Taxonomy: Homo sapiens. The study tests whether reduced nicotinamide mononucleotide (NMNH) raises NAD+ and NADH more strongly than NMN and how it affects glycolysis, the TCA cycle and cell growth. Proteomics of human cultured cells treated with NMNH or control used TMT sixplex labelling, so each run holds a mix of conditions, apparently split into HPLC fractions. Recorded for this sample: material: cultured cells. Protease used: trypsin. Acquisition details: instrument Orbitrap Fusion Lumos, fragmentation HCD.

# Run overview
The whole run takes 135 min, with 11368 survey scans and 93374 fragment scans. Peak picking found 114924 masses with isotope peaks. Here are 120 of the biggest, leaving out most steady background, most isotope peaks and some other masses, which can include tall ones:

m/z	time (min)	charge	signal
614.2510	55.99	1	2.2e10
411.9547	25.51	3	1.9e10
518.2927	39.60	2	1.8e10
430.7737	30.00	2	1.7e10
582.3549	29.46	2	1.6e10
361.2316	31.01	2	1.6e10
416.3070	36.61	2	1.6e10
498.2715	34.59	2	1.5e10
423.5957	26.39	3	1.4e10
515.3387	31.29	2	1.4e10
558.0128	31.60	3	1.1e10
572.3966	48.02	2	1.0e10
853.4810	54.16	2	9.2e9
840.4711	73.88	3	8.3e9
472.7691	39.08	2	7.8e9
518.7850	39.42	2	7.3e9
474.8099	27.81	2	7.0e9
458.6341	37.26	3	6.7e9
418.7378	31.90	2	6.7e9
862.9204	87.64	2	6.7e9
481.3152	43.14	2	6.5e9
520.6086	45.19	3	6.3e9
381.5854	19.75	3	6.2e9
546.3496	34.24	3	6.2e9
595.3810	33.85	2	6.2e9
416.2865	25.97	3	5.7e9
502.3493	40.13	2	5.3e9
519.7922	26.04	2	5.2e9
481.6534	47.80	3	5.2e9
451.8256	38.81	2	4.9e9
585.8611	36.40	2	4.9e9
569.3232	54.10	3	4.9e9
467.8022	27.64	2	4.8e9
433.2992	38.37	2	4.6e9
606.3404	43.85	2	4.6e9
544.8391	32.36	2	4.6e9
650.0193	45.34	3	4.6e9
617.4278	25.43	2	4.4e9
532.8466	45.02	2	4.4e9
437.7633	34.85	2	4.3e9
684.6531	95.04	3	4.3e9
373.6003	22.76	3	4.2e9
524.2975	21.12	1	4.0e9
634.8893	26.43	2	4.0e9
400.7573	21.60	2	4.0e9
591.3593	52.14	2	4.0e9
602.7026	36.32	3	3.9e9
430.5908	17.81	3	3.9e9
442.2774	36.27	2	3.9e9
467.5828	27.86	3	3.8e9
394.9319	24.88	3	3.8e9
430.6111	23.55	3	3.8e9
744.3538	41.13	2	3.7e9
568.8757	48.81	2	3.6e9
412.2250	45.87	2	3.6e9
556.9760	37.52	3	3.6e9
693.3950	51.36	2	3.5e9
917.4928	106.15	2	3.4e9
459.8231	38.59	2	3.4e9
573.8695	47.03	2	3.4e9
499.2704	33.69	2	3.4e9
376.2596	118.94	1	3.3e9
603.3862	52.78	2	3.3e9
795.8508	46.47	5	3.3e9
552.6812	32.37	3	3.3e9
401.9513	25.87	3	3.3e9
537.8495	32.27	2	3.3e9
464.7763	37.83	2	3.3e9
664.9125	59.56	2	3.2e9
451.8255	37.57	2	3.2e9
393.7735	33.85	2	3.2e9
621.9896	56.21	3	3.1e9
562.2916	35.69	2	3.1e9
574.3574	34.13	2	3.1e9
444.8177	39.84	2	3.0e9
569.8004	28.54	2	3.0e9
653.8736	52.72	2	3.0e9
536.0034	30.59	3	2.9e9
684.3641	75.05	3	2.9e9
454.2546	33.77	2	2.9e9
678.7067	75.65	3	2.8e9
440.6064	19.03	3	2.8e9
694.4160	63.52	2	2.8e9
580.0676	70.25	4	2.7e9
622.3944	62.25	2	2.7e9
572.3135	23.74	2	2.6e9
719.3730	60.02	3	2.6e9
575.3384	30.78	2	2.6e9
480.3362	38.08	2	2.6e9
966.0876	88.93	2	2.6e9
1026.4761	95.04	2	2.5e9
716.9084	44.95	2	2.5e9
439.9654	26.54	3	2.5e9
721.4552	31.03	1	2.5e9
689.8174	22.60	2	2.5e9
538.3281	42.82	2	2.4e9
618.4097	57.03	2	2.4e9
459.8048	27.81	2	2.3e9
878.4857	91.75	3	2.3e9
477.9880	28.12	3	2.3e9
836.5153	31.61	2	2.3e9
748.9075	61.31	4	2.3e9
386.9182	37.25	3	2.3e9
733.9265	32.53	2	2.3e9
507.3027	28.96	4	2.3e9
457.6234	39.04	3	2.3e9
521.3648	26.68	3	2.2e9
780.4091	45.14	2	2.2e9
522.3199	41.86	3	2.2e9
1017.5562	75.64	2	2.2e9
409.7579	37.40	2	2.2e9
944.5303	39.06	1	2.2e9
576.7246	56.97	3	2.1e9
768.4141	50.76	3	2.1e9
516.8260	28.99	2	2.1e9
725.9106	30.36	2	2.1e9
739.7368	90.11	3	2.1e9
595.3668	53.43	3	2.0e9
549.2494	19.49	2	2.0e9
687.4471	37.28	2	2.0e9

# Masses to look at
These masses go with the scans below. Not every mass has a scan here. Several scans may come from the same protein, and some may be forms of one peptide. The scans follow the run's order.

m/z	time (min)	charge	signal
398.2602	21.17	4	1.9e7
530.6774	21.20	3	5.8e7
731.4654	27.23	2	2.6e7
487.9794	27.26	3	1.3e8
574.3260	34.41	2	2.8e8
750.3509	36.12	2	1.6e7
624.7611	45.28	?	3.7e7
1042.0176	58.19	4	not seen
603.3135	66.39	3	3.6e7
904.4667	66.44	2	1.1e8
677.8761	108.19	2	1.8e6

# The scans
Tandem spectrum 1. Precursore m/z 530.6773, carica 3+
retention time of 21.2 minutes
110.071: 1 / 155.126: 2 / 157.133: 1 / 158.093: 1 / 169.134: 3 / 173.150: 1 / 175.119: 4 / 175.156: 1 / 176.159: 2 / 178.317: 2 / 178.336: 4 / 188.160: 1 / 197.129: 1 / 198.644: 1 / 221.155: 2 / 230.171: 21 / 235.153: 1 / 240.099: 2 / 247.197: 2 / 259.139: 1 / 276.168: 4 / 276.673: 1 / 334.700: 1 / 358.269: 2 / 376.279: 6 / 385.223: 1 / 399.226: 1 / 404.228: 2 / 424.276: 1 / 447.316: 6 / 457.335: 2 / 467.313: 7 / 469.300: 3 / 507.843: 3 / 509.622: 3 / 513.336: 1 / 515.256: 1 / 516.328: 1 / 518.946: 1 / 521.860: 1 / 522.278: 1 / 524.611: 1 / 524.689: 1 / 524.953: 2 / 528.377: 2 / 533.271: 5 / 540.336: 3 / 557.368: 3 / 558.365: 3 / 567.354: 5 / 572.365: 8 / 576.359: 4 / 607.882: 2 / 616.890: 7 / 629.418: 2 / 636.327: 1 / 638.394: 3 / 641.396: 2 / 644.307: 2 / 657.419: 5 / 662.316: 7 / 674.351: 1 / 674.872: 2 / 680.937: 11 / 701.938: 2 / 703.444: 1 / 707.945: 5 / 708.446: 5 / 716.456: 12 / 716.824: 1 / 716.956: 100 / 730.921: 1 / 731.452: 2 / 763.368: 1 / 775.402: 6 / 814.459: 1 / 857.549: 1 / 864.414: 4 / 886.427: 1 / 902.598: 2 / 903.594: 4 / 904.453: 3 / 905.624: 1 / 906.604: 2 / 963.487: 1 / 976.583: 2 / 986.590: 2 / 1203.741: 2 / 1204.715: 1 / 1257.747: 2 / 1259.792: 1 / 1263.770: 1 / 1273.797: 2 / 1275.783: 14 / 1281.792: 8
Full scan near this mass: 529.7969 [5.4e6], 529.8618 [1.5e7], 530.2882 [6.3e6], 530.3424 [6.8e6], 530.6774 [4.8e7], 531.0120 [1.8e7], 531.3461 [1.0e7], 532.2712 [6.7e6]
Top hit: K[TMT6plex]VAEK[TMT6plex]EAK[TMT6plex] [75%]; [TMT6plex]-KVAEK[TMT6plex]EAK[TMT6plex] [20%]
Too few site-determining ions to place the modification firmly.
Assignments under the best match: intact tag at 230.171 | y1-H2O at 358.269 | y1 at 376.279 | y2 at 447.316 | b2 at 457.335 | y4 2+ at 467.313 | b5 2+ at 507.843 | b3 at 528.377 | y6 2+ at 567.354 | b6 2+ at 572.365 | y3 at 576.359 | b7 2+ at 607.882 | y7 2+ at 616.890 | b4 at 657.419

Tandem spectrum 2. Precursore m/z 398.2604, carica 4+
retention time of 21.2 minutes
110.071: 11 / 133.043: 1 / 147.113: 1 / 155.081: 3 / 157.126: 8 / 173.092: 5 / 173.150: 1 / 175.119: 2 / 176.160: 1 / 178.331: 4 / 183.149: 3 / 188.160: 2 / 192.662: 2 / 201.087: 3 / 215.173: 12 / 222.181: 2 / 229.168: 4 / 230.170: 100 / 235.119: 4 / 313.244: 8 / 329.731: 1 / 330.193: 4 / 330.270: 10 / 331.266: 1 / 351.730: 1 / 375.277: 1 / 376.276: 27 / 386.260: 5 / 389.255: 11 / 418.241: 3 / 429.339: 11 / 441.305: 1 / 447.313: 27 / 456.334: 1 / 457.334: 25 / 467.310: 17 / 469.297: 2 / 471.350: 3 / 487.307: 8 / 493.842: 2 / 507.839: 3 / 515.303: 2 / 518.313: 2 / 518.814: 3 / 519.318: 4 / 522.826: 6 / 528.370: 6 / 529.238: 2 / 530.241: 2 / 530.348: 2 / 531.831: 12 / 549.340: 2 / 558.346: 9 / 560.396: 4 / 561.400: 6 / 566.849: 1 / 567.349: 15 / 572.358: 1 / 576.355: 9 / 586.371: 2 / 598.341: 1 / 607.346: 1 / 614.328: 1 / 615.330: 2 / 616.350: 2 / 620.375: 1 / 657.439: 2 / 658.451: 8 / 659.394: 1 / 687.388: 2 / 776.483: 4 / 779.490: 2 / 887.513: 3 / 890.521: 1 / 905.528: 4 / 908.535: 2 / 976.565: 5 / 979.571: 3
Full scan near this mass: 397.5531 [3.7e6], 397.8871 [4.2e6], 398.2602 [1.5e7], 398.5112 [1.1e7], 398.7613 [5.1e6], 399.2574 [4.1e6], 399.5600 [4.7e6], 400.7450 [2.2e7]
Top hit: K[TMT6plex]VAEK[TMT6plex]EAK[TMT6plex] [95%]
Assignments: b2 2+ at 229.168 | intact tag at 230.170 | a1 at 330.270 | y1 at 376.276 | a2 at 429.339 | y2 at 447.313 | b2 at 457.334 | y4 2+ at 467.310 | b5 2+ at 507.839 | y5-H2O 2+ at 522.826 | b3 at 528.370 | y5 2+ at 531.831 | y3-H2O at 558.346 | y6 2+ at 567.349 | b6 2+ at 572.358 | y3 at 576.355 | internal-EK[TMT6plex]E-H2O at 598.341 | internal-EK[TMT6plex]E at 616.350 | internal-AEK[TMT6plex]E at 687.388

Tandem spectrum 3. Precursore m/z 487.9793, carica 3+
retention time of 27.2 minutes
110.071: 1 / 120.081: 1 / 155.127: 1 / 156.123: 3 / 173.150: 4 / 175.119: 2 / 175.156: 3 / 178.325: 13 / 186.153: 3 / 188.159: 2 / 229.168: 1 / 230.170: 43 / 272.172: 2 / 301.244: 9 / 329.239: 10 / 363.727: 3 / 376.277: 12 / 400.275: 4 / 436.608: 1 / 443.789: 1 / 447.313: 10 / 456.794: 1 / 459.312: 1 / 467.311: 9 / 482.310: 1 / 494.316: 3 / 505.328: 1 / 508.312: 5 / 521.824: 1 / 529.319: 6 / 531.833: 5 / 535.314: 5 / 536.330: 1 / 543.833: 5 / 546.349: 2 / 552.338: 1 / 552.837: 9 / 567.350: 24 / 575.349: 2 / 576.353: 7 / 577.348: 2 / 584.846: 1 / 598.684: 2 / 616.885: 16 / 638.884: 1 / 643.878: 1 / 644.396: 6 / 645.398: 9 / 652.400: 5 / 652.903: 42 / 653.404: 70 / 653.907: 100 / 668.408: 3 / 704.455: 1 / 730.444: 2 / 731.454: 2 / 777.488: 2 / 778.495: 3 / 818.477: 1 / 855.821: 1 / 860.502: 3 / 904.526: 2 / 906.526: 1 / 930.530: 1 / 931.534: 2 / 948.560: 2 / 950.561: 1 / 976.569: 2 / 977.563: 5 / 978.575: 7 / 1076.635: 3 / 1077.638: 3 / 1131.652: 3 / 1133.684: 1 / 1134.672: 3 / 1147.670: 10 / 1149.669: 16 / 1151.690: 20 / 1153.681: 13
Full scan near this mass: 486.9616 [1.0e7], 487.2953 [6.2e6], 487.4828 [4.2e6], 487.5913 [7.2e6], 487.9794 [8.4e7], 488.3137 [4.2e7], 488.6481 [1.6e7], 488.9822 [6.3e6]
Compared with scan 2, this peptide measures about 128.10 Da lighter. Shared peaks include scan 2's y1, y2, y3, y4 2+, y5 2+ and y6 2+. Moved by the same mass, divided by the ion's charge: that scan's b2 to 329.239 (b1 here), b3 to 400.275 (b2 here), b5 2+ to 443.789 (b4 2+ here), b6 2+ to 508.312 (b5 2+ here).
Top hit: [TMT6plex]-VAEK[TMT6plex]EAK[TMT6plex] [99%]
Assignments: intact tag at 230.170 | a1 at 301.244 | b1 at 329.239 | y1 at 376.277 | b2 at 400.275 | b4 2+ at 443.789 | y2 at 447.313 | y4 2+ at 467.311 | parent-NH3 3+ at 482.310 | b5 2+ at 508.312 | b3 at 529.319 | y5 2+ at 531.833 | b6-NH3 2+ at 535.314 | b6 2+ at 543.833 | y6 2+ at 567.350 | y3 at 576.353 | y6 at 1133.684

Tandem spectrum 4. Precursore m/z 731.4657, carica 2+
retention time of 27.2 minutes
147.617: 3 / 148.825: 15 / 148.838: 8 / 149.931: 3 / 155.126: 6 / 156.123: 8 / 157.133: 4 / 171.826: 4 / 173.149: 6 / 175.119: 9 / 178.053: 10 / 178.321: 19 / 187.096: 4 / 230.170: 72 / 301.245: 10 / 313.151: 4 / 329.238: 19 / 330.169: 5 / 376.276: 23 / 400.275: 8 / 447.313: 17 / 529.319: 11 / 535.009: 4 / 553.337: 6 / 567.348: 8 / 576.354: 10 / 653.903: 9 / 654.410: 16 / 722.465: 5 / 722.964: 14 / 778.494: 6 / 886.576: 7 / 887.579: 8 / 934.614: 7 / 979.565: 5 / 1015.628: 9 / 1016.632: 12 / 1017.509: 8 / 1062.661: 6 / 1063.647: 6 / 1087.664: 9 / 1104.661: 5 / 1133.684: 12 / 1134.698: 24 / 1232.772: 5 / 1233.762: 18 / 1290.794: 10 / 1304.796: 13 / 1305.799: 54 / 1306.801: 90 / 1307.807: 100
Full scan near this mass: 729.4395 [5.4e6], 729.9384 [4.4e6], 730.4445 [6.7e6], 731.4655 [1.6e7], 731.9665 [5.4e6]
Same neutral mass as scan 3, in a different charge state and at about the same time. Recurring here: that scan's b1, b2, b3, y1, y2, y3, y6 and y6 2+.
Top hit: [TMT6plex]-VAEK[TMT6plex]EAK[TMT6plex] [99%]
Assignments: intact tag at 230.170 | a1 at 301.245 | b1 at 329.238 | y1 at 376.276 | b2 at 400.275 | y2 at 447.313 | b3 at 529.319 | y6 2+ at 567.348 | y3 at 576.354 | parent-H2O 2+ at 722.465 | b4 at 886.576 | b4 M+1 at 887.579 | b5 at 1015.628 | y5 at 1062.661 | y6 at 1133.684

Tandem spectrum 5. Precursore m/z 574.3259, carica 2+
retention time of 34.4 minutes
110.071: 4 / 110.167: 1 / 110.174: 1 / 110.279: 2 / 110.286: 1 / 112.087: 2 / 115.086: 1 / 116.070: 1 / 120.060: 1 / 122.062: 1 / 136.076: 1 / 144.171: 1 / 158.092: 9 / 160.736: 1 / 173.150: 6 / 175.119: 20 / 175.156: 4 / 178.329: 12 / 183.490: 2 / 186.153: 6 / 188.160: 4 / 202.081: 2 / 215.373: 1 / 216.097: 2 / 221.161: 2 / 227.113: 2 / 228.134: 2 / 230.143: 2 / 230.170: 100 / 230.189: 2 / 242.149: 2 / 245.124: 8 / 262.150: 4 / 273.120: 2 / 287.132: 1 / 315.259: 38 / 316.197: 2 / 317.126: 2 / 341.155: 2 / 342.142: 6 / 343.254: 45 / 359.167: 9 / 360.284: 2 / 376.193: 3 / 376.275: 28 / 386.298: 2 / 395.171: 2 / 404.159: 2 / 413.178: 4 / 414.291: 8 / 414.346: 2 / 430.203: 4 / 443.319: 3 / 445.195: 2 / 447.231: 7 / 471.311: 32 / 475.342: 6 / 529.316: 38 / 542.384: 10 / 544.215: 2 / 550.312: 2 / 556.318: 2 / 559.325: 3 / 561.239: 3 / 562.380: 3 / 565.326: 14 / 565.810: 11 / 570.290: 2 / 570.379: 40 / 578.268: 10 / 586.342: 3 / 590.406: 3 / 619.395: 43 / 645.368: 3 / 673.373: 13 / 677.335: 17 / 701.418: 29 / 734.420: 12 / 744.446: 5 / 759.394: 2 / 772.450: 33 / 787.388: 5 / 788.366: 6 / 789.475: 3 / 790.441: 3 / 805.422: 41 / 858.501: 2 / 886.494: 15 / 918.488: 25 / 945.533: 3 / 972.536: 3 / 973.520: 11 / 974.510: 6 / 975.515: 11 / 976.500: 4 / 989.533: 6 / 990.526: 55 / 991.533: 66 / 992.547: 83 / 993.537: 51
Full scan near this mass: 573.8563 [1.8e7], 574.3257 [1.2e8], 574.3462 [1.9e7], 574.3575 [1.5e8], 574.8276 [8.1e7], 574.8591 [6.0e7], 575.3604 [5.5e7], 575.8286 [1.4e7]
Top hit: [TMT6plex]-LQVMANSR [99%]
Assignments: imm R-NH3 at 112.087 | y1-NH3 at 158.092 | y1 at 175.119 | intact tag at 230.170 | y2-NH3 at 245.124 | y2 at 262.150 | internal-ANS at 273.120 | a1 at 315.259 | internal-MAN at 317.126 | b1 at 343.254 | y3-NH3 at 359.167 | y3 at 376.193 | internal-MANS at 404.159 | y4-NH3 at 430.203 | a2 at 443.319 | y4 at 447.231 | b2 at 471.311 | a3 at 542.384 | y5-NH3 at 561.239 | parent-H2O 2+ at 565.326 | parent-NH3 2+ at 565.810 | b3 at 570.379 | y5 at 578.268 | y6 at 677.335 | b4 at 701.418 | b5 at 772.450 | y7-H2O at 787.388 | y7-NH3 at 788.366 | a6 at 858.501 | b6 at 886.494 | a7 at 945.533 | b7 at 973.520
Another precursor seems to contribute: [TMT6plex]-IADGSVK[TMT6plex]/2 at m/z 574.36, with y1 at 376.275 | b2 at 414.291 | y2 at 475.342 | b3 at 529.316 | y4 at 619.395 | b5 at 673.373 | y5 at 734.420

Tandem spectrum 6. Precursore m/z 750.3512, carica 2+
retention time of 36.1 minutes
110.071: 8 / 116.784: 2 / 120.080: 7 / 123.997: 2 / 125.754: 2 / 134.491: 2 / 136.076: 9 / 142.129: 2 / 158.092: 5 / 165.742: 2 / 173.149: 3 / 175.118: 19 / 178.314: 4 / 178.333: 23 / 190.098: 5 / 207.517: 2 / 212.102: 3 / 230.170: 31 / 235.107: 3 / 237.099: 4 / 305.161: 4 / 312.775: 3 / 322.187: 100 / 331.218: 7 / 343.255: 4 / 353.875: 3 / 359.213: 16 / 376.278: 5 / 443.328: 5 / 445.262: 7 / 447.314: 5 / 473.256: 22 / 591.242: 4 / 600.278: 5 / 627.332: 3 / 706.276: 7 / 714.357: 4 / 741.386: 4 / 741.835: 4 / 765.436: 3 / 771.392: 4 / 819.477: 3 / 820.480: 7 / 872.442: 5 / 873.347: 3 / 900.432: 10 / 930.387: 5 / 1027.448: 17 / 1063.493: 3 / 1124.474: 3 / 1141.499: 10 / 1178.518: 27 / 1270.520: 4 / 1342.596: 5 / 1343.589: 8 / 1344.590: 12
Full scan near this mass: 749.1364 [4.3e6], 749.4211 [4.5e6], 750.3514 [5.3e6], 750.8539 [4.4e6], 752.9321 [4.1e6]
Top hit: [TMT6plex]-ENPGSGEYDFR [99%]
Assignments: imm F at 120.080 | imm Y at 136.076 | y1-NH3 at 158.092 | y1 at 175.118 | internal-NP at 212.102 | intact tag at 230.170 | y2-NH3 at 305.161 | y2 at 322.187 | a1 at 331.218 | b1 at 359.213 | a2 at 445.262 | b2 at 473.256 | internal-PGSGEY at 591.242 | y4 at 600.278 | b4 at 627.332 | b5 at 714.357 | parent-NH3 2+ at 741.835 | b6 at 771.392 | b7 at 900.432 | y8 at 930.387 | y9 at 1027.448 | b8 at 1063.493 | y10-NH3 at 1124.474 | y10 at 1141.499 | b9 at 1178.518

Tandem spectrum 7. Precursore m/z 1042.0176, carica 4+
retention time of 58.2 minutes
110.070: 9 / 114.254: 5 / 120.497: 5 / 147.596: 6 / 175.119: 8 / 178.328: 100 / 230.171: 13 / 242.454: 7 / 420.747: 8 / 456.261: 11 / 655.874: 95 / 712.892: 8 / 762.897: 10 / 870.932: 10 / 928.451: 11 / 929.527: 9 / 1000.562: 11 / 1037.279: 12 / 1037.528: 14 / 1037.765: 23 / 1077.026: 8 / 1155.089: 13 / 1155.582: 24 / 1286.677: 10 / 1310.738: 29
Top hit: [TMT6plex]-QLSQATAAATNHTTDN[Deamidated]GVGPEEESVDPNQYYK[TMT6plex]IR selected as M+1 [90%]
Assignments: imm H at 110.070 | y1 at 175.119 | intact tag at 230.171 | y8 2+ at 655.874 | b13 2+ at 762.897 | b15 2+ at 870.932 | b16 2+ at 928.451 | b7 at 929.527 | b8 at 1000.562 | parent-H2O 4+ at 1037.279 | parent-NH3 4+ at 1037.528 | y16 2+ at 1077.026 | y18 2+ at 1155.089 | y18 2+ M+1 at 1155.582 | b11 at 1286.677 | y8 at 1310.738

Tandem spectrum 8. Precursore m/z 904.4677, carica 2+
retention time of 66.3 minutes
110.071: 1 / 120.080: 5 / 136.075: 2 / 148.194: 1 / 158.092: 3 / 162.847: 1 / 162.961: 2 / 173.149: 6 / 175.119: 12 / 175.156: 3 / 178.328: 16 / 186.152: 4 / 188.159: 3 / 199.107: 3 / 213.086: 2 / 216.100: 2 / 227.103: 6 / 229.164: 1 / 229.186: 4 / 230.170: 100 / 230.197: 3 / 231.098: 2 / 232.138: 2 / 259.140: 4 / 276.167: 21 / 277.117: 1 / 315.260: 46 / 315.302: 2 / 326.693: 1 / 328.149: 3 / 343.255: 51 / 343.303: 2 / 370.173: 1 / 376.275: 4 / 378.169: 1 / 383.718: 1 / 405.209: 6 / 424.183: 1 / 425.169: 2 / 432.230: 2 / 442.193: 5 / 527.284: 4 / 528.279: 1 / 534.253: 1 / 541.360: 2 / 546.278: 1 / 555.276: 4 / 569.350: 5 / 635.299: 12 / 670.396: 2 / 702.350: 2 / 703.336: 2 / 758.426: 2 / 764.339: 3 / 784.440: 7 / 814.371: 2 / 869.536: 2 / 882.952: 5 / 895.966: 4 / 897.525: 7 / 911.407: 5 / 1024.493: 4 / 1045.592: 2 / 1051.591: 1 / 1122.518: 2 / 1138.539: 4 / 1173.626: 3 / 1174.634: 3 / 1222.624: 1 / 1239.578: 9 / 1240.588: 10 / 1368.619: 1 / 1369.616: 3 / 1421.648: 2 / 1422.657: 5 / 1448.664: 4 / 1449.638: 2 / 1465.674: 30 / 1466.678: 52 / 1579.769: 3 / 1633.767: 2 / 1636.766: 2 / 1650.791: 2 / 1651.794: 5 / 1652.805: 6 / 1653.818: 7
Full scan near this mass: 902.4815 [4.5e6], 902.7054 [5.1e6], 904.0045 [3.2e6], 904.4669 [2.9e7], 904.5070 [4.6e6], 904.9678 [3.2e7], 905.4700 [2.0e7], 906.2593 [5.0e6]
Top hit: [TMT6plex]-LPETNLFETEETR [99%]
Assignments: imm F at 120.080 | y1-NH3 at 158.092 | y1 at 175.119 | internal-PE-CO at 199.107 | internal-ET-H2O at 213.086 | internal-TN at 216.100 | internal-PE at 227.103 | intact tag at 230.170 | internal-ET at 231.098 | y2-NH3 at 259.140 | y2 at 276.167 | internal-FE at 277.117 | a1 at 315.260 | internal-PET at 328.149 | b1 at 343.255 | y3 at 405.209 | internal-PETN at 442.193 | y4 at 534.253 | a3 at 541.360 | internal-PETNL at 555.276 | b3 at 569.350 | y5 at 635.299 | b4 at 670.396 | internal-PETNLF at 702.350 | y6 at 764.339 | b5 at 784.440 | b6 at 897.525 | y7 at 911.407 | y8 at 1024.493 | y9 at 1138.539 | b8 at 1173.626 | b8 M+1 at 1174.634 | y10 at 1239.578 | y10 M+1 at 1240.588 | y11 at 1368.619 | y12-NH3 at 1448.664 | y12 at 1465.674 | y12 M+1 at 1466.678

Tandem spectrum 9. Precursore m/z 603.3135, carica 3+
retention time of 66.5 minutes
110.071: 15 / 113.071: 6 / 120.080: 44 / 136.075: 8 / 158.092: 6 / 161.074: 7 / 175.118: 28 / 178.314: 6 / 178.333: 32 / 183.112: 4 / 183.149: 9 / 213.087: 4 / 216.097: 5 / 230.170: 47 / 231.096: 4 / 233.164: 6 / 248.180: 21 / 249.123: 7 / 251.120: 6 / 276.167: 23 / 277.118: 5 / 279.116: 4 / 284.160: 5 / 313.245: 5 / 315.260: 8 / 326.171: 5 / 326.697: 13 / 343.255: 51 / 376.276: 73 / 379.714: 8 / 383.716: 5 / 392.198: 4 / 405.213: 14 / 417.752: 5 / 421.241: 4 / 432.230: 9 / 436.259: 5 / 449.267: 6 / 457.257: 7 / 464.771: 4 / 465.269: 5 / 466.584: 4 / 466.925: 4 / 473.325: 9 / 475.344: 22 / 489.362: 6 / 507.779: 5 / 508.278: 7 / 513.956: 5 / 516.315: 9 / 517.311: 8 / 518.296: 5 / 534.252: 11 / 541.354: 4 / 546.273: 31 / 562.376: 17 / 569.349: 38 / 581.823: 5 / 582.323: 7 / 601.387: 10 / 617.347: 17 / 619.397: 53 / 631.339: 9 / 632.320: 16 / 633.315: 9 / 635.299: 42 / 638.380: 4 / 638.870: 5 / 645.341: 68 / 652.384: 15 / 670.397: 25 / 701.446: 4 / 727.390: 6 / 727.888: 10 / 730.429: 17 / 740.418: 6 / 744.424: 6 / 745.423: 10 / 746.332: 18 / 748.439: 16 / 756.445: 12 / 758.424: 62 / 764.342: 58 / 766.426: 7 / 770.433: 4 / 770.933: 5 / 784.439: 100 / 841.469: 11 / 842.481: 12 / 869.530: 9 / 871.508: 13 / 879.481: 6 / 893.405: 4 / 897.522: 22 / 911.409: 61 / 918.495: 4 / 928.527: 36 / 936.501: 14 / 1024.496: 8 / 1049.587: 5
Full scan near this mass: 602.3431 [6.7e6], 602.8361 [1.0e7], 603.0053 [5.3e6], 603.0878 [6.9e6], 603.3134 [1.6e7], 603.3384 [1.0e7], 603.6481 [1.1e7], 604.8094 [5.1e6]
The same neutral mass as scan 8, at another charge and at about the same time. Recurring here: that scan's y1, y2, y3, y4, y5, y6, y7 and y8.
Top hit: [TMT6plex]-LPETNLFETEETR [99%]
Assignments: imm F at 120.080 | y1-NH3 at 158.092 | y1 at 175.118 | intact tag at 230.170 | y2 at 276.167 | a1 at 315.260 | b1 at 343.255 | y3 at 405.213 | y4 at 534.252 | a3 at 541.354 | b3 at 569.349 | y5 at 635.299 | b4-H2O at 652.384 | b4 at 670.397 | y6-H2O at 746.332 | a5 at 756.445 | y6 at 764.342 | b5-H2O at 766.426 | b5 at 784.439 | a6 at 869.530 | y7-H2O at 893.405 | b6 at 897.522 | y7 at 911.409 | y8 at 1024.496
Another precursor seems to contribute: [TMT6plex]-SDNVLLGMEGSVK[TMT6plex]/3 at m/z 603.00, with y1 at 376.276 | b2 at 432.230 | y2 at 475.344 | b3 at 546.273 | y3 at 562.376 | y4 at 619.397 | b4 at 645.341 | y5 at 748.439 | b5 at 758.424 | b6 at 871.508 | y6 at 879.481 | b7 at 928.527 | y7 at 936.501 | y8 at 1049.587

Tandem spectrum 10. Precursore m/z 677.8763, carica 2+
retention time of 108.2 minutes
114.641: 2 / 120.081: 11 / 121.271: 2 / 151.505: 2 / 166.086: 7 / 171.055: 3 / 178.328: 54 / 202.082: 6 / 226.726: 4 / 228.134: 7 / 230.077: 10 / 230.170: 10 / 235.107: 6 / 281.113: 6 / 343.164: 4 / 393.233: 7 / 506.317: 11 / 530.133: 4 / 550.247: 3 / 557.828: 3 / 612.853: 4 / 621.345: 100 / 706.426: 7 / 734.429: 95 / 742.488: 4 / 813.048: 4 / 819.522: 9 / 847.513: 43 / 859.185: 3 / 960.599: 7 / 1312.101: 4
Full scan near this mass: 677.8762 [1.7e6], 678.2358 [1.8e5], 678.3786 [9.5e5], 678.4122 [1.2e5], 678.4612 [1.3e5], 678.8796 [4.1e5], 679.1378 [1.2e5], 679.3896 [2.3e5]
Top hit: [TMT6plex]-YLDLILNDF [99%]
Assignments: imm F at 120.081 | y1 at 166.086 | internal-ND-CO at 202.082 | internal-LN at 228.134 | internal-ND at 230.077 | intact tag at 230.170 | y2 at 281.113 | internal-LND at 343.164 | b1 at 393.233 | b2 at 506.317 | b3 at 621.345 | b4 at 734.429 | a5 at 819.522 | b5 at 847.513 | b6 at 960.599

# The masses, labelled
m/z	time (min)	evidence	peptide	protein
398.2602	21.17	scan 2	K[TMT6plex]VAEK[TMT6plex]EAK[TMT6plex]	KARS1
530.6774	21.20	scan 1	K[TMT6plex]VAEK[TMT6plex]EAK[TMT6plex] (site uncertain)	KARS1
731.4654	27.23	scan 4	[TMT6plex]-VAEK[TMT6plex]EAK[TMT6plex]	KARS1
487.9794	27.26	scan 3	[TMT6plex]-VAEK[TMT6plex]EAK[TMT6plex]	KARS1
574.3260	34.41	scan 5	[TMT6plex]-LQVMANSR	KARS1
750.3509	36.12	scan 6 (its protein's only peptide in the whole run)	[TMT6plex]-ENPGSGEYDFR	TIMM21 (rests on one peptide)
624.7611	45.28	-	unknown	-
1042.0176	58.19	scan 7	[TMT6plex]-QLSQATAAATNHTTDN[Deamidated]GVGPEEESVDPNQYYK[TMT6plex]IR selected as M+1	KARS1
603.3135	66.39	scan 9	[TMT6plex]-LPETNLFETEETR	KARS1
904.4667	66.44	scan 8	[TMT6plex]-LPETNLFETEETR	KARS1
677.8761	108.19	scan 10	[TMT6plex]-YLDLILNDF	KARS1

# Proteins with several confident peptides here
- Scans 1, 2, 3, 4, 5, 7, 8, 9 and 10: 6 peptides of Lysine--tRNA ligase (KARS1, Q15046). These scans cover residues 32-39, 47-80, 154-161, 231-239 and 408-420 of its 597 residues.